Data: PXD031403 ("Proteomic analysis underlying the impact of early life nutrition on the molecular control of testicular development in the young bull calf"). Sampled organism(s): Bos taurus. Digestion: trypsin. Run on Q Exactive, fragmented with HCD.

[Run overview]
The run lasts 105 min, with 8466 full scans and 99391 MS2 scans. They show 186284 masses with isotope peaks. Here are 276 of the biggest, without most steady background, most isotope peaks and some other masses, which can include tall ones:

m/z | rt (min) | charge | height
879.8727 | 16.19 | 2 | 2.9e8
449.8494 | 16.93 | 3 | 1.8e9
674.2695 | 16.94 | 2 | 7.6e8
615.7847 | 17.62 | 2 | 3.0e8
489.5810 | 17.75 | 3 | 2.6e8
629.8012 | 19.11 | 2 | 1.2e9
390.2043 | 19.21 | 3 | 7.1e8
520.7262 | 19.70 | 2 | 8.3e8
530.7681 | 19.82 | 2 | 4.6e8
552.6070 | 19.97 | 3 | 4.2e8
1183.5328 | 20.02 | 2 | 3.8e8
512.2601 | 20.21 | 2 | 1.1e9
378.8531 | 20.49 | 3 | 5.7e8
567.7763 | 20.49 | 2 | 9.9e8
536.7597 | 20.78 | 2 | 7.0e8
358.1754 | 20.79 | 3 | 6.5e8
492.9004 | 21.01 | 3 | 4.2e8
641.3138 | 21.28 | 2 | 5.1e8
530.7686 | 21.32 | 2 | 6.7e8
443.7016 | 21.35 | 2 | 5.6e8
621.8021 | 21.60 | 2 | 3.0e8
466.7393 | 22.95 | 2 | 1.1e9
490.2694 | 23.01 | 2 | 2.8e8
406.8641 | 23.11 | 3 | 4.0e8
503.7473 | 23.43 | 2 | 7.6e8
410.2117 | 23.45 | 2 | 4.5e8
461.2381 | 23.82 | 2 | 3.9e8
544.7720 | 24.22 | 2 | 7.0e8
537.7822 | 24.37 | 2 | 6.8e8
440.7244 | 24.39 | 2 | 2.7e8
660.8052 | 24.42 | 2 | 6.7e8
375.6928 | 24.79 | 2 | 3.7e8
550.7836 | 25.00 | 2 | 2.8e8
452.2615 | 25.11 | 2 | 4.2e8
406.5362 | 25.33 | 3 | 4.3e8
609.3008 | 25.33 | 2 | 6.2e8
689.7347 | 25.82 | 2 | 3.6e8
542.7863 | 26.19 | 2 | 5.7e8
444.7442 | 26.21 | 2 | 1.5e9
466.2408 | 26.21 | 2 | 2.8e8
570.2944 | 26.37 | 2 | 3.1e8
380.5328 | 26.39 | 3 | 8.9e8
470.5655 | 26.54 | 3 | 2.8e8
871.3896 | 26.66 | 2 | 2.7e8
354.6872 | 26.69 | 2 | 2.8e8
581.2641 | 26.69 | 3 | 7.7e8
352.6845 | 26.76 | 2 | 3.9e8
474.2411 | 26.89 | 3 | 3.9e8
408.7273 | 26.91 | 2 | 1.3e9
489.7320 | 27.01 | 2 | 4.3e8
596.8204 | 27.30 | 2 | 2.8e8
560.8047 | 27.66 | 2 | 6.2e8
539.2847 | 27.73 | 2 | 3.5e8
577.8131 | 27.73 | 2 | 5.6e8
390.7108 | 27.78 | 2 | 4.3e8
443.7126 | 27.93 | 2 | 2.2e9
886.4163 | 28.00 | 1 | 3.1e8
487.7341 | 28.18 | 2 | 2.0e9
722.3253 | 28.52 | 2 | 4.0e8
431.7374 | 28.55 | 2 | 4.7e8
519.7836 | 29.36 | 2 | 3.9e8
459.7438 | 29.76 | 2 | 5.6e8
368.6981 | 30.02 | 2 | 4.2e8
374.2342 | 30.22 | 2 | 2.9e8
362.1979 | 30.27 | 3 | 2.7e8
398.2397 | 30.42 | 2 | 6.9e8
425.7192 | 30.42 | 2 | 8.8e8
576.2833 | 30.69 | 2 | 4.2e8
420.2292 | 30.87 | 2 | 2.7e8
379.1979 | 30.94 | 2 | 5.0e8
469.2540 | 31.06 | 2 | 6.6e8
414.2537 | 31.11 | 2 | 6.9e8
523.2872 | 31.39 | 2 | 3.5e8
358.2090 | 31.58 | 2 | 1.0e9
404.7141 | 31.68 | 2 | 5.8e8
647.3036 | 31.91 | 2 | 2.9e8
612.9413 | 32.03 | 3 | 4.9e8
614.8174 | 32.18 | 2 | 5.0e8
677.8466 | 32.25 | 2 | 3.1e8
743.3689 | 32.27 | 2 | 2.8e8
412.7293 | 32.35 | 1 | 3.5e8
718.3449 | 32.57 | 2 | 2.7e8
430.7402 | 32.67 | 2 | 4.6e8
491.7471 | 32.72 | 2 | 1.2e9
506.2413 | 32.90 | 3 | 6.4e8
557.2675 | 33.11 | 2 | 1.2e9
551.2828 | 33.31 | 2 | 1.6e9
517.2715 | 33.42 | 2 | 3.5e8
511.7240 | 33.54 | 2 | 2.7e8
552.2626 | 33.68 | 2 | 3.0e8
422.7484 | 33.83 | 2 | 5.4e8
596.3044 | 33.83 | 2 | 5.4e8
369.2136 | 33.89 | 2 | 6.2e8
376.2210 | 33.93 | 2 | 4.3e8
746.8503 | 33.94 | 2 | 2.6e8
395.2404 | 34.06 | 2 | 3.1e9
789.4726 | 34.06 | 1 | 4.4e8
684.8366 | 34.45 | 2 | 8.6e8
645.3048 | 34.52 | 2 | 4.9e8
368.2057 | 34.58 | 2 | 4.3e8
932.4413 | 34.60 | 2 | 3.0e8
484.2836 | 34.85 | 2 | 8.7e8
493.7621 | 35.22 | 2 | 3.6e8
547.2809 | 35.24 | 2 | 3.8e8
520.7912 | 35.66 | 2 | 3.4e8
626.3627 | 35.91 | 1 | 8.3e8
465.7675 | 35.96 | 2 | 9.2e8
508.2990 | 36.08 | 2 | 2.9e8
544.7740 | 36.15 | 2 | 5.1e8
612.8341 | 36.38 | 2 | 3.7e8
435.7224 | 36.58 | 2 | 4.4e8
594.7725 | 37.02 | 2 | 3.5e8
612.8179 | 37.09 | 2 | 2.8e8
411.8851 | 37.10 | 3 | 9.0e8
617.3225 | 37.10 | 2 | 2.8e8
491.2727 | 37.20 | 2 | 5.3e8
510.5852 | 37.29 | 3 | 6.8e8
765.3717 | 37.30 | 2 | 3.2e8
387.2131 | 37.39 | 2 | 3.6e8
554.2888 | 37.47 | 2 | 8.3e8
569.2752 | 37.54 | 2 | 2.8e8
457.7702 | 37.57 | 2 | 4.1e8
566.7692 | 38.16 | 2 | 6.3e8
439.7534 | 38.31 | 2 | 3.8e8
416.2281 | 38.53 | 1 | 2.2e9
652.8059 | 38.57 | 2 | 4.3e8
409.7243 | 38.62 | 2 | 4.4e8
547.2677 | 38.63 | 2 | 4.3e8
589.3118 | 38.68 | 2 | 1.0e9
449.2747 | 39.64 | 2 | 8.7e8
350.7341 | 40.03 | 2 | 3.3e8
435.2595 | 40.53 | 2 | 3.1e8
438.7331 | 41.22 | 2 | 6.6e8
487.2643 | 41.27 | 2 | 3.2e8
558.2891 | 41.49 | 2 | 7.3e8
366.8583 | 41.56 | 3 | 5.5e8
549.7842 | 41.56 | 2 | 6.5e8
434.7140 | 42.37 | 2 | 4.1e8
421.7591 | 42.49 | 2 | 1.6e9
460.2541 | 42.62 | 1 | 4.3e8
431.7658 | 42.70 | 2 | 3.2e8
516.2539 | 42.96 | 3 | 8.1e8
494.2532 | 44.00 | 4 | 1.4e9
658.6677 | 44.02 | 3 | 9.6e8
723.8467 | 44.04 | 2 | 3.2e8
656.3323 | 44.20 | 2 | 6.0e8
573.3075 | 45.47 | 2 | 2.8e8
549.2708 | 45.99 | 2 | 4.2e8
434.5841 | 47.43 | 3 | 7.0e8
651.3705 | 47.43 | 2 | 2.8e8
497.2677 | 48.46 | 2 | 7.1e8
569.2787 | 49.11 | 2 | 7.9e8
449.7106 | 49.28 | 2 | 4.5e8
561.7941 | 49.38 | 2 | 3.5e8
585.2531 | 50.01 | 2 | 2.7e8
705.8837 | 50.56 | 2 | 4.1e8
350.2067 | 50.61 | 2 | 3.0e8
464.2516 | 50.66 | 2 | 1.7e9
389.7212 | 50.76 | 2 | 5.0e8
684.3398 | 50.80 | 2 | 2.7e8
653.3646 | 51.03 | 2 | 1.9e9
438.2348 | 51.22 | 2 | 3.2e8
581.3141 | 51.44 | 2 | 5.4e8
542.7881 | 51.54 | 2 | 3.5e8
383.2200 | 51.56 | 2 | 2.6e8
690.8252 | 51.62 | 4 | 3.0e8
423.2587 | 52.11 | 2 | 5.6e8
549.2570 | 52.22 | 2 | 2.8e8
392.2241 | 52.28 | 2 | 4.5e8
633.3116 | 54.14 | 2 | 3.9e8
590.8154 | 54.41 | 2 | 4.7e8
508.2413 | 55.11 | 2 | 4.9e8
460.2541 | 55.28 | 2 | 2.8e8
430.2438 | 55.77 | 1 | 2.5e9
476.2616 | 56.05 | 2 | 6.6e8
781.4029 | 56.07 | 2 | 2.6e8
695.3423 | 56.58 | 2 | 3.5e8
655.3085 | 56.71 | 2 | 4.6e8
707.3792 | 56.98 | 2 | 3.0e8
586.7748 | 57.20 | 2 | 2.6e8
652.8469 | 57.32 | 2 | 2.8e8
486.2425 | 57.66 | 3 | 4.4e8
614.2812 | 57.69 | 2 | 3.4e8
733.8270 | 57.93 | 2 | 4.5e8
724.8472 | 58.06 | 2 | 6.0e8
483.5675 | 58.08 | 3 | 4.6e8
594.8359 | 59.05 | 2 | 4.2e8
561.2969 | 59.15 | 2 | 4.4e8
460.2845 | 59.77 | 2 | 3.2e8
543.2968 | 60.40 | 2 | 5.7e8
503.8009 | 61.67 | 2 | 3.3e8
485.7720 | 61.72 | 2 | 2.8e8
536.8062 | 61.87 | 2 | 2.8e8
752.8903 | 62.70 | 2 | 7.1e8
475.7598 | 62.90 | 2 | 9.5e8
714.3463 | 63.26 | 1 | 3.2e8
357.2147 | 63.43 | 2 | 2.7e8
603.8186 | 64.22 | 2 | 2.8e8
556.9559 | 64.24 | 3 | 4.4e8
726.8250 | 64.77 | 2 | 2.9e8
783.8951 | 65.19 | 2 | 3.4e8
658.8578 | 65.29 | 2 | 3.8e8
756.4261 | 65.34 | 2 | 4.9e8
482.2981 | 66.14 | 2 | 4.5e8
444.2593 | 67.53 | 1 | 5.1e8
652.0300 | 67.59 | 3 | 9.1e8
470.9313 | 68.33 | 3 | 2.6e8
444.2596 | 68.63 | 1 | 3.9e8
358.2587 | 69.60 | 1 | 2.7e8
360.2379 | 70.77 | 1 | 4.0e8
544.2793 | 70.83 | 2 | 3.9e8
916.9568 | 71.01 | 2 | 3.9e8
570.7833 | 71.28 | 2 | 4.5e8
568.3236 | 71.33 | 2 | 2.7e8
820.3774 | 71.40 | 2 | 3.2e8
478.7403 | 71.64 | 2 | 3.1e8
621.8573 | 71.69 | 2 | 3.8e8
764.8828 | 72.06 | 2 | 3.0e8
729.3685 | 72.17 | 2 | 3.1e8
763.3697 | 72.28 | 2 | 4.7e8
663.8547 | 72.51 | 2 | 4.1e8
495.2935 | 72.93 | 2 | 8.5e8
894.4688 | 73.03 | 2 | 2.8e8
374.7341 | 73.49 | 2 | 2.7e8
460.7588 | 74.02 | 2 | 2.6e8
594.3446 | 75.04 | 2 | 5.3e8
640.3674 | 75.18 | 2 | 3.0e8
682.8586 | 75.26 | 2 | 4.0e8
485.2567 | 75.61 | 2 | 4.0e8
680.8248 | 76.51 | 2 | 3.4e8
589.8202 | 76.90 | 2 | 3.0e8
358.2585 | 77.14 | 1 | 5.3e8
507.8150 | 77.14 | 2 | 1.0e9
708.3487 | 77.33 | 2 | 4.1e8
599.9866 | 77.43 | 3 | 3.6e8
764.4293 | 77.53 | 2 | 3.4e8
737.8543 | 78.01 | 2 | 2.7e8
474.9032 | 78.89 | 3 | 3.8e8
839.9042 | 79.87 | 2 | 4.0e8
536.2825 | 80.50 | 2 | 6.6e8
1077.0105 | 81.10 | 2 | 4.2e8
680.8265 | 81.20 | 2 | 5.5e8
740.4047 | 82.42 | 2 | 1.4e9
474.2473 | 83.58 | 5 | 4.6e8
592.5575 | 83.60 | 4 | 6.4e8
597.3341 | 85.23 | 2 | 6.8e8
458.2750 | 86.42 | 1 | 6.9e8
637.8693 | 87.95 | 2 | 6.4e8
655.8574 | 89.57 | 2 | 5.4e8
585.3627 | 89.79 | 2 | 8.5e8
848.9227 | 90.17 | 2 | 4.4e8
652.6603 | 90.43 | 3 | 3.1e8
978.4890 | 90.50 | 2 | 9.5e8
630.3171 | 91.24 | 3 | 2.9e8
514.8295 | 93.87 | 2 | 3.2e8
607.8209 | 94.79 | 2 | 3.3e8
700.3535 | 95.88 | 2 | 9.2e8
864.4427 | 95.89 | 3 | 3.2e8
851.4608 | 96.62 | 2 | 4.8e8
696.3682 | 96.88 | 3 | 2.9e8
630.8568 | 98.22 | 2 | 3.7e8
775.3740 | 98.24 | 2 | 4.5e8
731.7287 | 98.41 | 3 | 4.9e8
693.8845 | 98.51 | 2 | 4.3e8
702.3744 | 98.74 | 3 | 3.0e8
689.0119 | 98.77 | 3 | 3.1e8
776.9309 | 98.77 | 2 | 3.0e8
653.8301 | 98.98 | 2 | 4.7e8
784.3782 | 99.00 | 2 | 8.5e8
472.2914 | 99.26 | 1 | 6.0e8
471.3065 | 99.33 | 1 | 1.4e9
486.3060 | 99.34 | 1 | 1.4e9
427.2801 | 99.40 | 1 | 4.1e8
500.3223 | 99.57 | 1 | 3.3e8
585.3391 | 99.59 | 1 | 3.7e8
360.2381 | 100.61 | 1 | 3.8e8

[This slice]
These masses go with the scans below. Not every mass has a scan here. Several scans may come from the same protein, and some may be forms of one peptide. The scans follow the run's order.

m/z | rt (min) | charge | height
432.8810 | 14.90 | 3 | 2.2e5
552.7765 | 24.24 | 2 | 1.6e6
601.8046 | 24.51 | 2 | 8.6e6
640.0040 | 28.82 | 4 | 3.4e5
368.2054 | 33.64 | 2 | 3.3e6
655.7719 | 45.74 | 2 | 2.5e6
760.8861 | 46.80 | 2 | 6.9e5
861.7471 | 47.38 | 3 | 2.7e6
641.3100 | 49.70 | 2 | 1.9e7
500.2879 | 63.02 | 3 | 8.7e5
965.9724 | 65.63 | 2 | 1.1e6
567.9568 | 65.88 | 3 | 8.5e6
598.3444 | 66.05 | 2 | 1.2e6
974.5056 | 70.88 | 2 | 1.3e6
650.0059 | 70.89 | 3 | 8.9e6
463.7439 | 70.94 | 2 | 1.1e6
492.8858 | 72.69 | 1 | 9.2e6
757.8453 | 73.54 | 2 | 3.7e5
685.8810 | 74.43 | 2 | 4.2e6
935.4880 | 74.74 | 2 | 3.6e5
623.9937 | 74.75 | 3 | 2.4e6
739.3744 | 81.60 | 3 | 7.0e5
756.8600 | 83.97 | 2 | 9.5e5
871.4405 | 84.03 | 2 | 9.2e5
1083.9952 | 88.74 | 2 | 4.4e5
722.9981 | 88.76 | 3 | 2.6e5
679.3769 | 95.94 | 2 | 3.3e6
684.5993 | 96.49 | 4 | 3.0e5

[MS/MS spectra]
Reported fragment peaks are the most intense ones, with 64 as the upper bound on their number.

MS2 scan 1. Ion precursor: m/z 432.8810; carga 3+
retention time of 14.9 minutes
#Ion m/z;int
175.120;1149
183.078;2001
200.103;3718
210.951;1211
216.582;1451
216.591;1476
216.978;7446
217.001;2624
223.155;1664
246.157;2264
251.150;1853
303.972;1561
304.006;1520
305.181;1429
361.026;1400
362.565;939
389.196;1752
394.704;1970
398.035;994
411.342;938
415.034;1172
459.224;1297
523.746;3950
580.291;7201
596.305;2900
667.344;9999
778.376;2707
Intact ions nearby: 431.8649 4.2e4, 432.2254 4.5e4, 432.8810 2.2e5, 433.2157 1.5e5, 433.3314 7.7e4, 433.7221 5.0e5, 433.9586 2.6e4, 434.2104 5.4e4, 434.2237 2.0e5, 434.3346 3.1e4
Labelled peaks: 175.120 -> y1 | 223.155 -> a2 | 246.157 -> y2 | 251.150 -> b2 | 394.704 -> y6(2+) | 459.224 -> y7(2+) | 523.746 -> y8(2+) | 580.291 -> y9(2+)
Interpretation: HLEEERQEAR - near certain, 99%
From: Trafficking protein particle complex subunit 9 (TRAPPC9, Q32PH0)

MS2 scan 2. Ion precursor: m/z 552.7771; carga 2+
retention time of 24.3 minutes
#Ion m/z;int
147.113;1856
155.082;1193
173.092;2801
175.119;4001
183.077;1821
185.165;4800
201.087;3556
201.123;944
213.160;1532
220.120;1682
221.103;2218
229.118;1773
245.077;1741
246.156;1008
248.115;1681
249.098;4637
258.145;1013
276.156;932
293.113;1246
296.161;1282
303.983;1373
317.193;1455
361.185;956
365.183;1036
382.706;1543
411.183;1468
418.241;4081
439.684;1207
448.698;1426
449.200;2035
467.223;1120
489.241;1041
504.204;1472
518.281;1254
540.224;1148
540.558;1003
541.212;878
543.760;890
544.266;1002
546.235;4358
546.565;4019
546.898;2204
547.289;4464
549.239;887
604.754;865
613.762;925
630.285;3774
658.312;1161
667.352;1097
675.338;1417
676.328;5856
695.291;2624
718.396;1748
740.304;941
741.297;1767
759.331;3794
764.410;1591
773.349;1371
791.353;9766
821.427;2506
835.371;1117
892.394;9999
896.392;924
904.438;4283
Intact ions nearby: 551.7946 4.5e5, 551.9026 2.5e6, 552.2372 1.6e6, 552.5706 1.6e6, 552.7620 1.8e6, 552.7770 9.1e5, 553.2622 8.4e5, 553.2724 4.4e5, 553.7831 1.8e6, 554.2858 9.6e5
Labelled peaks: 175.119 -> y1 | 185.165 -> a2 | 213.160 -> b2 | 361.185 -> y3 | 489.241 -> y4 | 544.266 -> precursor-NH3(2+) | 658.312 -> y6-NH3 | 675.338 -> y6 | 835.371 -> y7 | 892.394 -> y8
Interpretation: LVGC(+57.02)SVQGER - near certain, 99%
From: Gasdermin E (GSDME, E1BFC3)
Likely co-fragmented peptide: QHYEAEHEYYER, 3+, precursor 551.90. Ions: 467.223 -> y3 | 630.285 -> y4 | 759.331 -> y5 | 896.392 -> y6

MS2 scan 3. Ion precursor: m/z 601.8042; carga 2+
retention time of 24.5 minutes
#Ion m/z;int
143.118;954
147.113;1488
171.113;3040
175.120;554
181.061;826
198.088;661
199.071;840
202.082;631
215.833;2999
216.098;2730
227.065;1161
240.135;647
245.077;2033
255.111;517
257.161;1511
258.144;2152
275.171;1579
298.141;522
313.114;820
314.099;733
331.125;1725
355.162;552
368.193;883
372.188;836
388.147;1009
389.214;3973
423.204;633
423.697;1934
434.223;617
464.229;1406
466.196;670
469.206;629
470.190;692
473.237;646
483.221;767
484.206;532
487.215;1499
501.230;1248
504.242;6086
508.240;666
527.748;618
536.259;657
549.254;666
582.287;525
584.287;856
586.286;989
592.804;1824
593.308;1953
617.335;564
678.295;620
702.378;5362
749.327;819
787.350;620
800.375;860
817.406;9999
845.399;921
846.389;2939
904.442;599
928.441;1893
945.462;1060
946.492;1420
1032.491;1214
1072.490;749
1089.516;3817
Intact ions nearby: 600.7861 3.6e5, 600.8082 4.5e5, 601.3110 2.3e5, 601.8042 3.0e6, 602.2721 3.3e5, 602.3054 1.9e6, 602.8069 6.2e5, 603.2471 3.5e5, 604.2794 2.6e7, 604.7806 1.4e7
Labelled peaks: 143.118 -> a2 | 147.113 -> y1 | 171.113 -> b2 | 198.088 -> int(SQ-H2O) | 216.098 -> int(SQ) | 240.135 -> b3-H2O | 257.161 -> y2-H2O | 258.144 -> b3 | 275.171 -> y2 | 313.114 -> int(SQD-H2O) | 331.125 -> int(SQD) | 368.193 -> b4-H2O | 372.188 -> y3-NH3 | 388.147 -> int(GSQD) | 389.214 -> y3 | 464.229 -> y8-H2O(2+) | 473.237 -> y8(2+) | 483.221 -> b5-H2O | 484.206 -> b5-NH3 | 487.215 -> y4-NH3 | 501.230 -> b5 | 504.242 -> y4 | 508.240 -> y9-NH3(2+) | 536.259 -> y10-H2O(2+) | 582.287 -> b6-H2O | 586.286 -> y5-NH3 | 592.804 -> precursor-H2O(2+) | 593.308 -> precursor-H2O(2+) M+1 | 702.378 -> y6 | 800.375 -> y7-NH3 | 817.406 -> y7 | 928.441 -> b9 | 945.462 -> y8 | 1032.491 -> y9 | 1072.490 -> y10-NH3 | 1089.516 -> y10
Interpretation: LGSQDVVDNQK - near certain, 99%
From: Gasdermin E (GSDME, E1BFC3)

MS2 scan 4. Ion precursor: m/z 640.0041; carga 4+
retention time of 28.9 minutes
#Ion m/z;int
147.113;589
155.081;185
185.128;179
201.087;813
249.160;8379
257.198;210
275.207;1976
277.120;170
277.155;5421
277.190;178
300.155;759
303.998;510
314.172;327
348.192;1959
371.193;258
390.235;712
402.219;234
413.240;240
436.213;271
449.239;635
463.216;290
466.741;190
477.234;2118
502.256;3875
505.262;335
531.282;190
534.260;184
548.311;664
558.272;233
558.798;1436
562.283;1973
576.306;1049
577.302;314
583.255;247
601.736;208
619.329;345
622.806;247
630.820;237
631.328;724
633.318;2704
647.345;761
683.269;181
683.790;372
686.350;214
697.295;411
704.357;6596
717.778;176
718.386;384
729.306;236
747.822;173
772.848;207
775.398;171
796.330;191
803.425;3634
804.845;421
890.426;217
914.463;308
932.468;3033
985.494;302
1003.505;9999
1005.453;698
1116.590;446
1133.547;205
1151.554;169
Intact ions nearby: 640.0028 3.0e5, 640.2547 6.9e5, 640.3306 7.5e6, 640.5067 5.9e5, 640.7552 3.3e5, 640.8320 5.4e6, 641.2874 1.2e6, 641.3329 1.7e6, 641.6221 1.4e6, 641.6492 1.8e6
Labelled peaks: 155.081 -> b2 | 436.213 -> y4 | 583.255 -> y5 | 601.736 -> b13(2+) | 683.269 -> b14(2+) | 697.295 -> y6 | 717.778 -> b15-H2O(2+)
Interpretation: GPPSHGGHMDDGGYSM(+15.99)NFNM(+15.99)SSSR - very likely, 90%
From: RNA binding motif protein X-linked (RBMX, D3JUI8)
Likely co-fragmented peptide: YLAEVAAGDDKK, 2+, precursor 640.33. Ions: 147.113 -> y1 | 275.207 -> y2 | 277.155 -> b2 | 348.192 -> b3 | 390.235 -> y3 | 477.234 -> b4 | 505.262 -> y4 | 562.283 -> y5 | 576.306 -> b5 | 633.318 -> y6 | 647.345 -> b6 | 704.357 -> y7 | 775.398 -> b8 | 803.425 -> y8 | 890.426 -> b9 | 932.468 -> y9 | 1003.505 -> y10 | 1005.453 -> b10 | 1116.590 -> y11 | 1133.547 -> b11

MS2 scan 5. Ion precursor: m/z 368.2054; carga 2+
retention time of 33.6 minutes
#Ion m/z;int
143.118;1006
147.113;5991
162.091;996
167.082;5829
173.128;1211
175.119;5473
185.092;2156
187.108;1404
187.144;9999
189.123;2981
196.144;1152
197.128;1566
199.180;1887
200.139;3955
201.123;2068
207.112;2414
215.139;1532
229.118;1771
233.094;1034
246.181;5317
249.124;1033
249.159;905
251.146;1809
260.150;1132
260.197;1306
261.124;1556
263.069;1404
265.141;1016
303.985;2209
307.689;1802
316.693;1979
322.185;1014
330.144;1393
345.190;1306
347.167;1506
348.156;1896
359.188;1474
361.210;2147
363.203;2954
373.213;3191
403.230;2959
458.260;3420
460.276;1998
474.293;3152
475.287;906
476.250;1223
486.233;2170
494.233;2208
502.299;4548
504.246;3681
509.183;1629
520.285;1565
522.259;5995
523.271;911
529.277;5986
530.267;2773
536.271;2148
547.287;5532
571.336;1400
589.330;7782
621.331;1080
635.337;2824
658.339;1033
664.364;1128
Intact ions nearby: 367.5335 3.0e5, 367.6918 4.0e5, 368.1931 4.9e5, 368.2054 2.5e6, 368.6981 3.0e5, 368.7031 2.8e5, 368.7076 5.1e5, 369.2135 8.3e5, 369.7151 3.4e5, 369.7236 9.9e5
Labelled peaks: 189.123 -> y2 | 200.139 -> b2 | 265.141 -> b5-H2O(2+) | 330.144 -> int(YPS-H2O) | 345.190 -> b3-H2O | 348.156 -> int(YPS) | 363.203 -> b3 | 476.250 -> int(KYPS) | 529.277 -> b5-H2O | 536.271 -> y5 | 547.287 -> b5 | 664.364 -> y6
Interpretation: AKYPSLG - very likely, 90%
From: Alpha-endosulfine (ENSA, P68210)

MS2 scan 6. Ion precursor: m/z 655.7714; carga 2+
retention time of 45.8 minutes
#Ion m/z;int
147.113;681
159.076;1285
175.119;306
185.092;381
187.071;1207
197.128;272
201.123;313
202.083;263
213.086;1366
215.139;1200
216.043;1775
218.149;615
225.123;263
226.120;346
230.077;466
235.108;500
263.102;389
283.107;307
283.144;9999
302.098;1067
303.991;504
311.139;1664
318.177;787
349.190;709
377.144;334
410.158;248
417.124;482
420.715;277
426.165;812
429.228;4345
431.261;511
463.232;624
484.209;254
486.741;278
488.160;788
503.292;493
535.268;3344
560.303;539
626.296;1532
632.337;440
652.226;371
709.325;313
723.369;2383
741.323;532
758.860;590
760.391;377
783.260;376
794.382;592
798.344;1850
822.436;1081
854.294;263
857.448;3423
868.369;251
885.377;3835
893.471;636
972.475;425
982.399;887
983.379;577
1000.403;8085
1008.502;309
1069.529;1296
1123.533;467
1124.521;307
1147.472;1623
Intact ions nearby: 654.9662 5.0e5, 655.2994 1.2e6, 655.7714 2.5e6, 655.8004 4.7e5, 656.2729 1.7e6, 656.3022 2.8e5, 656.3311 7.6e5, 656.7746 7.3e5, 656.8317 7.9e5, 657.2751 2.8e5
Labelled peaks: 147.113 -> y1 | 201.123 -> y2-NH3 | 218.149 -> y2 | 235.108 -> int(FD-CO) | 263.102 -> int(FD) | 283.144 -> a2 | 311.139 -> b2 | 349.190 -> y3 | 426.165 -> b3 | 463.232 -> y4 | 626.296 -> y5 | 741.323 -> y6 | 798.344 -> y7 | 885.377 -> y8 | 982.399 -> y9-H2O | 983.379 -> y9-NH3 | 1000.403 -> y9 | 1147.472 -> y10
Interpretation: YFDSGDYNMAK - near certain, 99%
From: Alpha-endosulfine (ENSA, P68210) (or a close relative)
Likely co-fragmented peptide: ELPDPQESIQR, 2+, precursor 656.33. Ions: 175.119 -> y1 | 503.292 -> y4 | 632.337 -> y5 | 760.391 -> y6 | 857.448 -> y7 | 972.475 -> y8 | 1069.529 -> y9

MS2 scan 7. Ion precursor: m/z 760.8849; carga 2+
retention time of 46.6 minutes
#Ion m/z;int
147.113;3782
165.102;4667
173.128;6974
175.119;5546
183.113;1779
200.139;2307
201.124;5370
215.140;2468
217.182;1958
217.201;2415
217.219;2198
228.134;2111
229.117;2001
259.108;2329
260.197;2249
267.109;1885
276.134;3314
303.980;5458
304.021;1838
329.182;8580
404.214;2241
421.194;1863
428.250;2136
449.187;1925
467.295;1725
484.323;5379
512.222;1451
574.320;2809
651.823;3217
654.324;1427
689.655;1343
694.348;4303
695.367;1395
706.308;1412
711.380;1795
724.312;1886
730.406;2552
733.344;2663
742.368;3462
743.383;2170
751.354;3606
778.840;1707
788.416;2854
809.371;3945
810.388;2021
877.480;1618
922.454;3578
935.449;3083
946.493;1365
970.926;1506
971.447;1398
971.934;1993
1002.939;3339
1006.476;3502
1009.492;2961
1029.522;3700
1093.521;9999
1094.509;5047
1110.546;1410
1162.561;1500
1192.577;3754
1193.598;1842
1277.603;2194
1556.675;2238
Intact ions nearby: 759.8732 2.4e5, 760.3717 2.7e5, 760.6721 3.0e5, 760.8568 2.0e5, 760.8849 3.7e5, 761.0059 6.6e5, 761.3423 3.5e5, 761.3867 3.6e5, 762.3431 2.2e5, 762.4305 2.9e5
Labelled peaks: 147.113 -> y1 | 173.128 -> a2 | 183.113 -> b2-H2O | 201.124 -> b2 | 260.197 -> y2 | 329.182 -> b3 | 428.250 -> b4 | 651.823 -> y12-H2O(2+) | 788.416 -> y7 | 935.449 -> y8 | 1029.522 -> y10-CH4SO | 1093.521 -> y10 | 1192.577 -> y11
Interpretation: TVQVSAM(+15.99)EDGNIIK - near certain, 99%
From: Gasdermin E (GSDME, E1BFC3)

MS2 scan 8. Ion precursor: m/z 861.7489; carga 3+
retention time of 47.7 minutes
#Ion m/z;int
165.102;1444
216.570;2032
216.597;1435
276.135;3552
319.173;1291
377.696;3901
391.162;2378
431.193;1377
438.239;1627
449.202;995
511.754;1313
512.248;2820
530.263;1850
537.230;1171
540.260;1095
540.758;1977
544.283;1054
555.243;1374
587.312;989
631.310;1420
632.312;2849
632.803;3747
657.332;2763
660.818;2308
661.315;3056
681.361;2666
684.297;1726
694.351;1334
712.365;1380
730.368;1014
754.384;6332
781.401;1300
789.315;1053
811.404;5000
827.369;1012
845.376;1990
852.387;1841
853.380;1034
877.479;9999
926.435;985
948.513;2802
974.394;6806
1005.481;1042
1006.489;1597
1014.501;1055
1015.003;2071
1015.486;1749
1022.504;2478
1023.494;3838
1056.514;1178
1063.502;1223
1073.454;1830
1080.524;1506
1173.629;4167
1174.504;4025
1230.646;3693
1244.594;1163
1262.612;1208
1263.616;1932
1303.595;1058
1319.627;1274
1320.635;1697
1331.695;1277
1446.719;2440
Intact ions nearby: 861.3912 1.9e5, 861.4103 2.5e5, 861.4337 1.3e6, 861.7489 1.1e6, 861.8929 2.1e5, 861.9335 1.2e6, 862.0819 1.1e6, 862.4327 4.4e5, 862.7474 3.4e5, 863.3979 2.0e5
Labelled peaks: -
Interpretation: unidentified
Several fragments fit a peptide of similar m/z: FQDTGPQAPVGSVYQK, 2+, precursor 861.43. Ions: 276.135 -> b2 | 391.162 -> b3 | 681.361 -> y6 | 845.376 -> b8 | 877.479 -> y8 | 948.513 -> y9 | 1173.629 -> y11 | 1230.646 -> y12 | 1331.695 -> y13 | 1446.719 -> y14

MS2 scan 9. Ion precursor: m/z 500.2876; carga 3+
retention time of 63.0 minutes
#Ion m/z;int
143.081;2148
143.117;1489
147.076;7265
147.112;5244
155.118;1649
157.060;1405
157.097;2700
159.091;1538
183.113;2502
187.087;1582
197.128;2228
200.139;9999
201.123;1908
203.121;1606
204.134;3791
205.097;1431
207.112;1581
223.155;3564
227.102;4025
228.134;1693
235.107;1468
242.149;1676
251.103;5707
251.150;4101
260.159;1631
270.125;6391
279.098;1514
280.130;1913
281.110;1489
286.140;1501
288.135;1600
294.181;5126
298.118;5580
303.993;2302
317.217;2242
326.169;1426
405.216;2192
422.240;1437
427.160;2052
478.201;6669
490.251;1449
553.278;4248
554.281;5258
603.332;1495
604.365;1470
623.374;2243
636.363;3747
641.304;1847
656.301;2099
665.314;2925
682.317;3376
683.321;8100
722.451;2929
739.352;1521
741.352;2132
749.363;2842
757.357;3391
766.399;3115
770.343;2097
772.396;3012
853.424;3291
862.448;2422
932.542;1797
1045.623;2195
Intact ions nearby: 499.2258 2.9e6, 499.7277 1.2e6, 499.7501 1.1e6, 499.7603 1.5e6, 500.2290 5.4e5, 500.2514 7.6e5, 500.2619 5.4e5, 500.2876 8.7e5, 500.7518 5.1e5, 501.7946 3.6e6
Labelled peaks: 147.112 -> y1 | 200.139 -> a2 | 228.134 -> b2 | 604.365 -> y5 | 636.363 -> y11(2+) | 932.542 -> y8 | 1045.623 -> y9
Interpretation: NLPEITNITEVKK - very likely, 90%
From: TP53RK binding protein (TPRKB, A0ABI0NLU8)

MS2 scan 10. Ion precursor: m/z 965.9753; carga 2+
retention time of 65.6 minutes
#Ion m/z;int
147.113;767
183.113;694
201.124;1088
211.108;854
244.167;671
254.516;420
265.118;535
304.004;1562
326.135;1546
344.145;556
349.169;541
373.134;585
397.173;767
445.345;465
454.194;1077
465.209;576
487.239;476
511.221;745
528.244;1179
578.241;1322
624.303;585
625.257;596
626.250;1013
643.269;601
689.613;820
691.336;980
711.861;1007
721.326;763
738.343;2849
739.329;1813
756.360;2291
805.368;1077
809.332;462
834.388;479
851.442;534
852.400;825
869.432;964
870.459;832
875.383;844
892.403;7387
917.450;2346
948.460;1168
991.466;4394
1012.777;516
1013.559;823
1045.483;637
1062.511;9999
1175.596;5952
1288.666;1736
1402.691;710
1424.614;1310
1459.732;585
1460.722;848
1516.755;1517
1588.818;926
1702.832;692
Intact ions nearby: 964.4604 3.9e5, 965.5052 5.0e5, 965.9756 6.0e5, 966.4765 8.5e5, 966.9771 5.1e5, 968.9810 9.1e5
Labelled peaks: 147.113 -> y1 | 201.124 -> a2 | 211.108 -> b2-H2O | 326.135 -> b3-H2O | 344.145 -> b3 | 349.169 -> y3 | 397.173 -> b4-H2O | 454.194 -> b5-H2O | 487.239 -> y9-H2O(2+) | 511.221 -> b6-H2O | 578.241 -> y5 | 625.257 -> b7-H2O | 626.250 -> b7-NH3 | 643.269 -> b7 | 691.336 -> y6 | 738.343 -> b8-H2O | 739.329 -> b8-NH3 | 756.360 -> b8 | 805.368 -> y7 | 851.442 -> b9-H2O | 852.400 -> b9-NH3 | 869.432 -> b9 | 875.383 -> y8-NH3 | 892.403 -> y8 | 991.466 -> y9 | 1045.483 -> y10-NH3 | 1062.511 -> y10 | 1175.596 -> y11 | 1288.666 -> y12 | 1402.691 -> y13 | 1459.732 -> y14 | 1516.755 -> y15 | 1702.832 -> y17
Interpretation: EVDAGGNLIAVSNLNDSDK - near certain, 99%
From: Gasdermin E (GSDME, E1BFC3)

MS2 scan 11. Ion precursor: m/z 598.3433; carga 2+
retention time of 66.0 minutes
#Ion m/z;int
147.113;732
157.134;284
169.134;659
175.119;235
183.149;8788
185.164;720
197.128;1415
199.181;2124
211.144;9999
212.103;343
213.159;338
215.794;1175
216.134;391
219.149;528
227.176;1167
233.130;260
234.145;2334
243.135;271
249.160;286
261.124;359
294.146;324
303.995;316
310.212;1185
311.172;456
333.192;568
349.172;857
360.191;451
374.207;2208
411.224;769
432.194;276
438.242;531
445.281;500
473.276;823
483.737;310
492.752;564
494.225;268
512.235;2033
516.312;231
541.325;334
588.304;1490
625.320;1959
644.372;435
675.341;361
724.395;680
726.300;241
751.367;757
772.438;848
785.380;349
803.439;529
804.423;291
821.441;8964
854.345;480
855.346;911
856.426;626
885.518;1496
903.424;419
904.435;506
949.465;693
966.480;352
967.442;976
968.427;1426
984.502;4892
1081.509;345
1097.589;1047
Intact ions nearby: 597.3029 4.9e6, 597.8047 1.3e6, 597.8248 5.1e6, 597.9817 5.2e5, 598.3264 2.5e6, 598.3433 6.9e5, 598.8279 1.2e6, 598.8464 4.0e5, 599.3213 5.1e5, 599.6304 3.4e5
Labelled peaks: 175.119 -> y1 | 212.103 -> b2 | 294.146 -> b3-NH3 | 311.172 -> b3 | 516.312 -> y4 | 541.325 -> y9(2+) | 644.372 -> y5 | 772.438 -> y6 | 885.518 -> y7
Interpretation: NPVLQQVLER - very likely, 90%
From: Gasdermin E (GSDME, E1BFC3)

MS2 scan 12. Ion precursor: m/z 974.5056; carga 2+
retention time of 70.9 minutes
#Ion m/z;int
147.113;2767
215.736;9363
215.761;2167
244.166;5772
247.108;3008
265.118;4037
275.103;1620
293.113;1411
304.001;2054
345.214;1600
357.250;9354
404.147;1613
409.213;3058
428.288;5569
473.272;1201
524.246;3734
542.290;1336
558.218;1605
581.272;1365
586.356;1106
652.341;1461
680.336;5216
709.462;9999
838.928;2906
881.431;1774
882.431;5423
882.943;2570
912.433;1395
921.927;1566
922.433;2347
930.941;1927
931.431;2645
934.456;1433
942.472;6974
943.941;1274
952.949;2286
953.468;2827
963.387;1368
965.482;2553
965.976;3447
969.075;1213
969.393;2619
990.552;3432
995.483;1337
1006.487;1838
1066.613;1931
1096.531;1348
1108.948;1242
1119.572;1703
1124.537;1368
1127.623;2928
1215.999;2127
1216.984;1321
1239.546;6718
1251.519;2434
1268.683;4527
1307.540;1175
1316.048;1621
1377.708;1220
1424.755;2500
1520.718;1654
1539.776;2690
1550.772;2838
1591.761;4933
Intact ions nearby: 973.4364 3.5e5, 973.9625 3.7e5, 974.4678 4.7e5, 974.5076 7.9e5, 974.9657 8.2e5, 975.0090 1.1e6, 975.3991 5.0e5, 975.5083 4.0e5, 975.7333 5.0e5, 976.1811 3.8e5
Labelled peaks: 147.113 -> y1 | 244.166 -> a3 | 357.250 -> y3 | 409.213 -> b4 | 428.288 -> y4 | 524.246 -> b5 | 581.272 -> b6 | 652.341 -> a7 | 680.336 -> b7 | 709.462 -> y7 | 838.928 -> y16(2+) | 882.431 -> y17(2+) | 965.482 -> precursor-H2O(2+) | 965.976 -> precursor-NH3(2+) | 995.483 -> b10 | 1066.613 -> y10 | 1096.531 -> a11 | 1124.537 -> b11 | 1239.546 -> b12 | 1268.683 -> y12 | 1424.755 -> y14 | 1520.718 -> b15 | 1539.776 -> y15 | 1591.761 -> b16
Interpretation: ALSHDGVSDLEDPALAPLK - near certain, 99%
From: Gasdermin E (GSDME, E1BFC3)

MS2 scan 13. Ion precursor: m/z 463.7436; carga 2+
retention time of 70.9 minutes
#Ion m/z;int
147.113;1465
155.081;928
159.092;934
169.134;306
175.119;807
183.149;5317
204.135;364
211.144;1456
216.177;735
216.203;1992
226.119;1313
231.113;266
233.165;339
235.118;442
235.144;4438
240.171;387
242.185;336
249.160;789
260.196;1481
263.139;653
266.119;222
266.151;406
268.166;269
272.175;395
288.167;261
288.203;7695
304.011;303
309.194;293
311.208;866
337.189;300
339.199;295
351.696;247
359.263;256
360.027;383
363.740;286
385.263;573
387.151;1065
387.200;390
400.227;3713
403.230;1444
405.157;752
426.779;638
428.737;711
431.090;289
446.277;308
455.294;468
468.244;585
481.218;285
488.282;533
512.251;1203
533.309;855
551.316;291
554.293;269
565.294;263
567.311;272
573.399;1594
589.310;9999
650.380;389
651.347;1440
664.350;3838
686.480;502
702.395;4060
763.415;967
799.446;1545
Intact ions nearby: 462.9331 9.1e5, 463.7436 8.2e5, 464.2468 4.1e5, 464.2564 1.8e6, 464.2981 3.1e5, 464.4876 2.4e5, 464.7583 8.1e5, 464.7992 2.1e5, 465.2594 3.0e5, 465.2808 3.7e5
Labelled peaks: 147.113 -> y1 | 159.092 -> Imm-W | 235.144 -> a2 | 242.185 -> y2-H2O | 260.196 -> y2 | 263.139 -> b2 | 446.277 -> y3 | 481.218 -> b4 | 533.309 -> y4 | 664.350 -> y5 | 763.415 -> y6
Interpretation: YVMSWIK - near certain, 99%
From: Methionine aminopeptidase 2 (METAP2, Q3ZC89)

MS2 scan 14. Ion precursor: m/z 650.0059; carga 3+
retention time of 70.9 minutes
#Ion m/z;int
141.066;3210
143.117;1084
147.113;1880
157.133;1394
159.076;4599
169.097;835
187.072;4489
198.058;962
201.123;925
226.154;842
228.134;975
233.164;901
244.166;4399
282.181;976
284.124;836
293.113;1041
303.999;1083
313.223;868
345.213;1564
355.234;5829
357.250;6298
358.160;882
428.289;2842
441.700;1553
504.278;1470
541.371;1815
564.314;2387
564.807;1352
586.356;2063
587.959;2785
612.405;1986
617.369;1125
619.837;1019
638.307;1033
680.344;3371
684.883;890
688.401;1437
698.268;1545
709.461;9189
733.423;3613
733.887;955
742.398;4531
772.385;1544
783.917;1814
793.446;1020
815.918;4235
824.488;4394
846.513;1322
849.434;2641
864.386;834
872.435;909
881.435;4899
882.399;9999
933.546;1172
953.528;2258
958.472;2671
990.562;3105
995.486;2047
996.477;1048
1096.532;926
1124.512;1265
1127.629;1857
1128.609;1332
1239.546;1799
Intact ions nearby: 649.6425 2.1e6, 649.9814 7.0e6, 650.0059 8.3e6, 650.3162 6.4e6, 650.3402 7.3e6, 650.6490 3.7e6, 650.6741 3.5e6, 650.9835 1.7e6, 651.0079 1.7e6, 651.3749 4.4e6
The same neutral mass as scan 12, in a different charge state and at about the same time. The peaks in common include scan 12's b7, b10, b11, b12, y1, y3, y4 and y7.
Labelled peaks: 147.113 -> y1 | 157.133 -> a2 | 169.097 -> int(PA) | 201.123 -> int(LS) | 244.166 -> a3 | 282.181 -> int(PAL) | 284.124 -> int(DPA) | 355.234 -> y7(2+) | 357.250 -> y3 | 358.160 -> int(DLE) | 428.289 -> y4 | 441.700 -> b9(2+) | 541.371 -> y5 | 612.405 -> y6 | 680.344 -> b7 | 709.461 -> y7 | 824.488 -> y8 | 864.386 -> b9-H2O | 882.399 -> b9 | 953.528 -> y9 | 995.486 -> b10 | 1096.532 -> a11 | 1124.512 -> b11 | 1239.546 -> b12
Interpretation: ALSHDGVSDLEDPALAPLK - very likely, 95%
From: Gasdermin E (GSDME, E1BFC3)

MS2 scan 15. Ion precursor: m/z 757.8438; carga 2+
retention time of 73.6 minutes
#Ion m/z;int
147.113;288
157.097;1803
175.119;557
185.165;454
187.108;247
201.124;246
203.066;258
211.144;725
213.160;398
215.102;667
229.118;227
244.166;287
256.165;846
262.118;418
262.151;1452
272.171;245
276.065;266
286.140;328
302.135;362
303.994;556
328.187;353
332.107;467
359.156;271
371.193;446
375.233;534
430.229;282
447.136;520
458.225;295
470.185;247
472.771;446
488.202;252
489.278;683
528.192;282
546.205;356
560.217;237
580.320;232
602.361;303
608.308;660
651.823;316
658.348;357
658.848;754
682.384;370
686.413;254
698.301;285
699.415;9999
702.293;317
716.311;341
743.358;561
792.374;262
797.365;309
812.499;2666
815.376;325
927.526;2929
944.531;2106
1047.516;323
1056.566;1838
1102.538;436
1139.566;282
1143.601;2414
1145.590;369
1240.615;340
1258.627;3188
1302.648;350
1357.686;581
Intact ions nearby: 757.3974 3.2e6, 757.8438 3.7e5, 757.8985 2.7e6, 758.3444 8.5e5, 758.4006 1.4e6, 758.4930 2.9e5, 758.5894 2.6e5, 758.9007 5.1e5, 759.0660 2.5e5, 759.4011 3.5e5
Labelled peaks: 147.113 -> y1 | 262.118 -> b2 | 430.229 -> y4 | 743.358 -> y7
Interpretation: FNFESFPESPADK - very likely, 90%
From: Trafficking protein particle complex subunit 9 (TRAPPC9, Q32PH0)

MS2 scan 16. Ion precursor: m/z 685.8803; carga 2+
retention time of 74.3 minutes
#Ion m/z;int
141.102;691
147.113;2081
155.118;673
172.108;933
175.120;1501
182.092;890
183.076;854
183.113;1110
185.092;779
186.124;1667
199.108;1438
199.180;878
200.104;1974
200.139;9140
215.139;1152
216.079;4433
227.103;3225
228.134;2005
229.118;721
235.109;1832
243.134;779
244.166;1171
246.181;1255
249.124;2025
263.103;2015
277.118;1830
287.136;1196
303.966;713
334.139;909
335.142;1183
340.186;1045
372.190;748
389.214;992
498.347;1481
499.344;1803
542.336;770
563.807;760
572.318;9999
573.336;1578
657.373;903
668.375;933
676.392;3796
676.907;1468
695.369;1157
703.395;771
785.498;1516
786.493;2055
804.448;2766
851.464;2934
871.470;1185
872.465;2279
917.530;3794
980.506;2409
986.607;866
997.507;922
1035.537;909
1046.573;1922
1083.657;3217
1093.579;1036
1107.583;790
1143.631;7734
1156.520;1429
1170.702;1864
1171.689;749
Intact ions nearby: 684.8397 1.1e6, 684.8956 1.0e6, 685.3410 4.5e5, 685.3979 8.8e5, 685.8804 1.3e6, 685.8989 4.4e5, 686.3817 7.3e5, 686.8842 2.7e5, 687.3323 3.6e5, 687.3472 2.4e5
Against scan 9, the neutral mass is about 128.09 Da lighter. The peaks in common include that scan's b2 and y1. Moved by the same mass, divided by the ion's charge: that scan's y8 to 804.448 (y7 here), y9 to 917.530 (y8 here), y11(2+) to 572.318 (y10(2+) here).
Labelled peaks: 147.113 -> y1 | 200.139 -> a2 | 228.134 -> b2 | 246.181 -> y2 | 340.186 -> int(LPE) | 563.807 -> y10-NH3(2+) | 572.318 -> y10(2+) | 703.395 -> y6 | 804.448 -> y7 | 917.530 -> y8 | 1046.573 -> y9 | 1143.631 -> y10
Interpretation: NLPEITNITEVK - near certain, 99%
From: TP53RK binding protein (TPRKB, A0ABI0NLU8)

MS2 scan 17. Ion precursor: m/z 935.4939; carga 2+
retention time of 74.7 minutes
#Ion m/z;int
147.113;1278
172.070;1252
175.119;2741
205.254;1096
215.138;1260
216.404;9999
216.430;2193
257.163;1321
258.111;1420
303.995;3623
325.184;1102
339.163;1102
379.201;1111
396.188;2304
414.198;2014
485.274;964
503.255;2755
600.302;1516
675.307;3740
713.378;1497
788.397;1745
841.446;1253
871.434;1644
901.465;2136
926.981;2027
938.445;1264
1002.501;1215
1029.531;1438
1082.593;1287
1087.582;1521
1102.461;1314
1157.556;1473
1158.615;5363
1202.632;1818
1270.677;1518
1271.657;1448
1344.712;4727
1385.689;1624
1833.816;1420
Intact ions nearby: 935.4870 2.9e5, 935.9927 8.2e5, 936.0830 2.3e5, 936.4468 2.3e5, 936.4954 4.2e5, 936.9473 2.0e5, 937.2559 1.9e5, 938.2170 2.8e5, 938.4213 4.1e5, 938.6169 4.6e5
Labelled peaks: 175.119 -> y1 | 257.163 -> b2 | 485.274 -> b4 | 503.255 -> y4 | 600.302 -> b5 | 675.307 -> y6 | 713.378 -> b6 | 788.397 -> y7 | 841.446 -> b7 | 871.434 -> y15(2+) | 901.465 -> y8 | 926.981 -> precursor-NH3(2+) | 1029.531 -> y9 | 1082.593 -> b9 | 1270.677 -> y11 | 1385.689 -> y12
Interpretation: KQEVDLQQLIGDAQER - very likely, 90%
From: Gasdermin E (GSDME, E1BFC3)

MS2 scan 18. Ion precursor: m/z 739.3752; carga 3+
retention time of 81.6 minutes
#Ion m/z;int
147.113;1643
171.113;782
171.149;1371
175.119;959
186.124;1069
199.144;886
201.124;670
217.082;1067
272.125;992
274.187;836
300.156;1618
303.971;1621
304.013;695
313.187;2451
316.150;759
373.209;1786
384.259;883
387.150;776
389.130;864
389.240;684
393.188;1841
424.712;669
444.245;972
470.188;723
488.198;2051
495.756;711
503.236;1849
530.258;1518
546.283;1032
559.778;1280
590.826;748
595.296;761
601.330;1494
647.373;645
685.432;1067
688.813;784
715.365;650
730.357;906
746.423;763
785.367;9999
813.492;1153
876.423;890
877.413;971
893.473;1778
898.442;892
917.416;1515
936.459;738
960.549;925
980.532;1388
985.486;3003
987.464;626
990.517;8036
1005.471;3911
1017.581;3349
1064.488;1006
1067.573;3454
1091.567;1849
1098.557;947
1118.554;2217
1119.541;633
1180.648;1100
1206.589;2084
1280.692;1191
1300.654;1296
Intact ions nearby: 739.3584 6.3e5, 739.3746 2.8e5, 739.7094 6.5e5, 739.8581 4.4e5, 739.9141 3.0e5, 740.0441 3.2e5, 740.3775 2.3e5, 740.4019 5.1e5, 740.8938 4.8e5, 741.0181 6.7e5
Labelled peaks: 147.113 -> y1 | 373.209 -> y3 | 393.188 -> y7(2+) | 444.245 -> y4 | 503.236 -> b9(2+) | 559.778 -> b10(2+) | 785.367 -> y7 | 876.423 -> b8 | 898.442 -> y8 | 985.486 -> y9 | 987.464 -> b9-H2O | 1005.471 -> b9 | 1098.557 -> y10 | 1118.554 -> b10 | 1300.654 -> b12-H2O
Interpretation: EEHVQGPVELLSIPEDAPEK - very likely, 90%
From: ESF1 nucleolar pre-rRNA processing protein homolog (ESF1, A0AAA9TQ21)
Likely co-fragmented peptide: GDVDTPFEEVLEK, 2+, precursor 739.36. Ions: 272.125 -> b3 | 387.150 -> b4 | 389.240 -> y3 | 488.198 -> b5 | 990.517 -> y8 | 1091.567 -> y9 | 1206.589 -> y10

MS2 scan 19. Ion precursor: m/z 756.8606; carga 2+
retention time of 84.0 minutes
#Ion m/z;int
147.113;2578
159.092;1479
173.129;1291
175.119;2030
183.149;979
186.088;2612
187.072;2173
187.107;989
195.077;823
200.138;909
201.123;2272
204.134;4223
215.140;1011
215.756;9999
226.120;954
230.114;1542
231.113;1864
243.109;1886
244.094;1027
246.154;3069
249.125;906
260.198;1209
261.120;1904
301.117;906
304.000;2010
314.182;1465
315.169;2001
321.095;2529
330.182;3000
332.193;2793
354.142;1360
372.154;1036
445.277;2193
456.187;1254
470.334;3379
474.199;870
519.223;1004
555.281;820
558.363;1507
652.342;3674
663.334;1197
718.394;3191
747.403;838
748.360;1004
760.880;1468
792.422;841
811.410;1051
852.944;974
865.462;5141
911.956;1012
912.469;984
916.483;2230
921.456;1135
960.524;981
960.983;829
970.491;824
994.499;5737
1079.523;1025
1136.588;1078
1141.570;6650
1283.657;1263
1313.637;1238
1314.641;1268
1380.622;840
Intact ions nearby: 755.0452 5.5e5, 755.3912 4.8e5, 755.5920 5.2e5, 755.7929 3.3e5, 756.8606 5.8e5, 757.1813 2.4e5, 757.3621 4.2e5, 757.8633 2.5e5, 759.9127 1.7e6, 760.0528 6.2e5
Labelled peaks: 147.113 -> y1 | 187.072 -> b2 | 187.107 -> y2-NH3 | 204.134 -> y2 | 244.094 -> b3 | 301.117 -> int(DGQ) | 314.182 -> y3-H2O | 315.169 -> y3-NH3 | 332.193 -> y3 | 354.142 -> b4-H2O | 372.154 -> b4 | 445.277 -> y4 | 519.223 -> b5 | 558.363 -> y5 | 718.394 -> y6 | 865.462 -> y7 | 994.499 -> y8 | 1141.570 -> y9
Interpretation: ADGQFEFC(+57.02)LLQGK - near certain, 99%
From: Gasdermin E (GSDME, E1BFC3)

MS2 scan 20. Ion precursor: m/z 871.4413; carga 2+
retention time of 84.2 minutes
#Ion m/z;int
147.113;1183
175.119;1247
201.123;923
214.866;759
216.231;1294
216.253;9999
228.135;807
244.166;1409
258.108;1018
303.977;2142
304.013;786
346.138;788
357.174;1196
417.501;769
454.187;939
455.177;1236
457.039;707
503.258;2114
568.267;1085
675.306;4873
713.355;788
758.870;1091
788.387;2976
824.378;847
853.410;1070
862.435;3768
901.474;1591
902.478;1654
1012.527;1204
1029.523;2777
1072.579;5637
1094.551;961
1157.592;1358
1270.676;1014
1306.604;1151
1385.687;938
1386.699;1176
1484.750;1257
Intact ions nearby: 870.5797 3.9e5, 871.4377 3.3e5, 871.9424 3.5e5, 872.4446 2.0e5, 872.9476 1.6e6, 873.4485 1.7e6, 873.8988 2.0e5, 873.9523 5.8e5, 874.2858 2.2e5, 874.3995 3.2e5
Relative to scan 17, the neutral mass is about 128.11 Da lighter. Recurring here: scan 17's y1, y4, y6, y7, y8, y9, y11 and y12. Moved by the same mass: scan 17's b4 to 357.174 (b3 here), b7 to 713.355 (b6 here).
Labelled peaks: 175.119 -> y1 | 258.108 -> b2 | 357.174 -> b3 | 454.187 -> b4-H2O | 455.177 -> b4-NH3 | 503.258 -> y4 | 568.267 -> b5-NH3 | 675.306 -> y6 | 713.355 -> b6 | 788.387 -> y7 | 824.378 -> b7-NH3 | 862.435 -> precursor-H2O(2+) | 901.474 -> y8 | 902.478 -> y8 M+1 | 1029.523 -> y9 | 1157.592 -> y10 | 1270.676 -> y11 | 1385.687 -> y12 | 1386.699 -> y12 M+1 | 1484.750 -> y13
Interpretation: QEVDLQQLIGDAQER - near certain, 99%
From: Gasdermin E (GSDME, E1BFC3)

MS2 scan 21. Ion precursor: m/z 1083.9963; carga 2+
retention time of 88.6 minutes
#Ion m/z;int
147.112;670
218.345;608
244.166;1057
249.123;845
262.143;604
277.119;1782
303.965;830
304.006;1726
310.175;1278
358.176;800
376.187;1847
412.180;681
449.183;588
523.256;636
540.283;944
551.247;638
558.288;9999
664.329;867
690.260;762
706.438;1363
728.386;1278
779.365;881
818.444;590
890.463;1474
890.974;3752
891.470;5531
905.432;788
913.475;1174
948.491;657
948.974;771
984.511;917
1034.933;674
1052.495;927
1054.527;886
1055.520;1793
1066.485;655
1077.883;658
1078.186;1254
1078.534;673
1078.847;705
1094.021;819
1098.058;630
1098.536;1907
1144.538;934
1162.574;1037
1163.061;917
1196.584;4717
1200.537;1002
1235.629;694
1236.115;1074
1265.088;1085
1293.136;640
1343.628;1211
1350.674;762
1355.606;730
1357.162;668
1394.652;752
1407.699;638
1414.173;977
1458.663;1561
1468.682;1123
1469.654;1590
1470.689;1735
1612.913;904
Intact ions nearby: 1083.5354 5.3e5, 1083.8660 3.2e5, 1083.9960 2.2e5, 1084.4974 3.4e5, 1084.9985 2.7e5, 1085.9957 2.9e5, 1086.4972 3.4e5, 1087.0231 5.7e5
Labelled peaks: 147.112 -> y1 | 249.123 -> a2 | 262.143 -> y2 | 277.119 -> b2 | 358.176 -> b3-H2O | 376.187 -> b3 | 449.183 -> int(FWD) | 523.256 -> b4 | 540.283 -> y5-H2O | 558.288 -> y5 | 913.475 -> y9 | 984.511 -> y10 | 1196.584 -> y12 | 1343.628 -> y13 | 1394.652 -> y14-CH4SO | 1458.663 -> y14
Interpretation: EFVFWDM(+15.99)PDAGQGLPAQDK - near certain, 99%
From: Gasdermin E (GSDME, E1BFC3)

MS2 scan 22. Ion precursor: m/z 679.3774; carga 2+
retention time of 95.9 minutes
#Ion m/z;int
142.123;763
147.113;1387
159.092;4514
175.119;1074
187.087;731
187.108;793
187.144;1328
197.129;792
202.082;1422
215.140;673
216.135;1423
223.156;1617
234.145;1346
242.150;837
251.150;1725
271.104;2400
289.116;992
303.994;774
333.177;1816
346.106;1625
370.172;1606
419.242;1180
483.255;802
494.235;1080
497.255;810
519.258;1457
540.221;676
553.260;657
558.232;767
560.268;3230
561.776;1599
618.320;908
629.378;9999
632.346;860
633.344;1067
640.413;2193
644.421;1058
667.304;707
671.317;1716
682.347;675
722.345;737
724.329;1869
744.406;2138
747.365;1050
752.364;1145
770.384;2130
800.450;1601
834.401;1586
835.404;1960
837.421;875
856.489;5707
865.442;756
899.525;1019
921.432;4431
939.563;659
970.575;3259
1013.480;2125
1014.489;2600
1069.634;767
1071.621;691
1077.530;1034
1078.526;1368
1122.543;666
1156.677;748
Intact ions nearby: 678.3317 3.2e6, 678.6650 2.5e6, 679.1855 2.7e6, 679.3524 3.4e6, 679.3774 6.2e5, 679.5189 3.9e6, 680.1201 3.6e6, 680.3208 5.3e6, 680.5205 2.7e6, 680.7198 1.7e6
Labelled peaks: 175.119 -> y1 | 202.082 -> b2 | 271.104 -> b3-H2O | 289.116 -> b3 | 370.172 -> b4-H2O | 419.242 -> y3 | 483.255 -> b5-H2O | 629.378 -> y5 | 744.406 -> y6 | 970.575 -> y8 | 1069.634 -> y9 | 1156.677 -> y10
Interpretation: SNSVLLDPLPFR - near certain, 99%
From: Gasdermin E (GSDME, E1BFC3)

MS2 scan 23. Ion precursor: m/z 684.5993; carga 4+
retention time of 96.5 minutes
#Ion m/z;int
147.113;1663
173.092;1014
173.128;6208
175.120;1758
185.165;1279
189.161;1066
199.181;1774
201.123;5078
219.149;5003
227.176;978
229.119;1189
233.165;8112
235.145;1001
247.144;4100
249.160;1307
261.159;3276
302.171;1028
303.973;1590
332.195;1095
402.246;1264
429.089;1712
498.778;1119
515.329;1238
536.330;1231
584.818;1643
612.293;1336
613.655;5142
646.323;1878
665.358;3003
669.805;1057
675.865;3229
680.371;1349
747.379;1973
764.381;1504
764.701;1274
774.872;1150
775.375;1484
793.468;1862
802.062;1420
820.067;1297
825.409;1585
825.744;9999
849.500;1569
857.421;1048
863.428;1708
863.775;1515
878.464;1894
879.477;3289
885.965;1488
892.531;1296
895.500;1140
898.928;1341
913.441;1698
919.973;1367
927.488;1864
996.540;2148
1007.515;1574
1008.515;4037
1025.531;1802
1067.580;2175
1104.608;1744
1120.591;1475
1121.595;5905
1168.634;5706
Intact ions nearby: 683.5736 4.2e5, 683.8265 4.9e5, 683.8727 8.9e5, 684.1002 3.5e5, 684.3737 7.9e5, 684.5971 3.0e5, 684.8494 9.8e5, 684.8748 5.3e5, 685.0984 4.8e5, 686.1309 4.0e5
Labelled peaks: 147.113 -> y1 | 201.123 -> y2-NH3 | 233.165 -> a2 | 261.159 -> b2 | 332.195 -> b3 | 612.293 -> y10(2+) | 669.805 -> y11(2+) | 764.381 -> y20(3+) | 774.872 -> y13(2+) | 775.375 -> y13(2+) M+1 | 802.062 -> b21(3+) | 825.744 -> y22(3+) | 863.428 -> y23(3+) | 863.775 -> b23(3+)
Interpretation: FLALLREEGASPLDYDHELFSNAK - very likely, 90%
From: Vesicle-fusing ATPase (NSF, A0A3Q1MR04)

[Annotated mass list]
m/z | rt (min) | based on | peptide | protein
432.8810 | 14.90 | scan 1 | HLEEERQEAR | TRAPPC9
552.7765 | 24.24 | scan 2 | LVGC(+57.02)SVQGER | GSDME
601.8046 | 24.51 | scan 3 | LGSQDVVDNQK | GSDME
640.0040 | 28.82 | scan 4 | GPPSHGGHMDDGGYSM(+15.99)NFNM(+15.99)SSSR | RBMX
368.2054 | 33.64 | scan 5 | AKYPSLG | ENSA
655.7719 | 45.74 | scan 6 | YFDSGDYNMAK | ENSA (or a close relative)
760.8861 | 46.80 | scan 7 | TVQVSAM(+15.99)EDGNIIK | GSDME
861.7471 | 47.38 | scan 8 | no label | -
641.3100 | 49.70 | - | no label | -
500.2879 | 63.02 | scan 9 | NLPEITNITEVKK | TPRKB
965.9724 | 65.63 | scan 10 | EVDAGGNLIAVSNLNDSDK | GSDME
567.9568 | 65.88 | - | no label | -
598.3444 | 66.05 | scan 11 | NPVLQQVLER | GSDME
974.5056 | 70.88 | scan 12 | ALSHDGVSDLEDPALAPLK | GSDME
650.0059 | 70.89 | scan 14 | ALSHDGVSDLEDPALAPLK | GSDME
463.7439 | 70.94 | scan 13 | YVMSWIK | METAP2
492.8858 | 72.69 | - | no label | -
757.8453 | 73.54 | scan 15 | FNFESFPESPADK | TRAPPC9
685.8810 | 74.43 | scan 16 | NLPEITNITEVK | TPRKB
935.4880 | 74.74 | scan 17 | KQEVDLQQLIGDAQER | GSDME
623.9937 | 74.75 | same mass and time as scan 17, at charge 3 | KQEVDLQQLIGDAQER | GSDME
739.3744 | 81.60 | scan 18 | EEHVQGPVELLSIPEDAPEK | ESF1
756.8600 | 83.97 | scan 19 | ADGQFEFC(+57.02)LLQGK | GSDME
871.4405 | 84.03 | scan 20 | QEVDLQQLIGDAQER | GSDME
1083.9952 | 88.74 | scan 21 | EFVFWDM(+15.99)PDAGQGLPAQDK | GSDME
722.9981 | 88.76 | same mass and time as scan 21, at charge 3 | EFVFWDM(+15.99)PDAGQGLPAQDK | GSDME
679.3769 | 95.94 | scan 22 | SNSVLLDPLPFR | GSDME
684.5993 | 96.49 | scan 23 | FLALLREEGASPLDYDHELFSNAK | NSF

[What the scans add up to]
- Scans 1 and 15: 2 peptides of Trafficking protein particle complex subunit 9 (TRAPPC9, Q32PH0). These scans cover residues 936-948 and 956-965 of its 1138 residues.
- Scans 2, 3, 7, 10, 11, 12, 14, 17, 19, 20, 21 and 22: 11 peptides of Gasdermin E (GSDME, E1BFC3). These scans cover residues 12-30, 120-135, 141-150, 190-203, 228-240, 250-280, 362-382 and 423-441 of its 496 residues.
- Scans 5 and 6: 2 peptides of Alpha-endosulfine (ENSA, P68210). These scans cover residues 39-45 and 64-74 of its 121 residues. 1 of the peptides could also come from a close relative.
- Scans 9 and 16: 2 peptides of TP53RK binding protein (TPRKB, A0ABI0NLU8). These scans cover residues 135-147 of its 198 residues.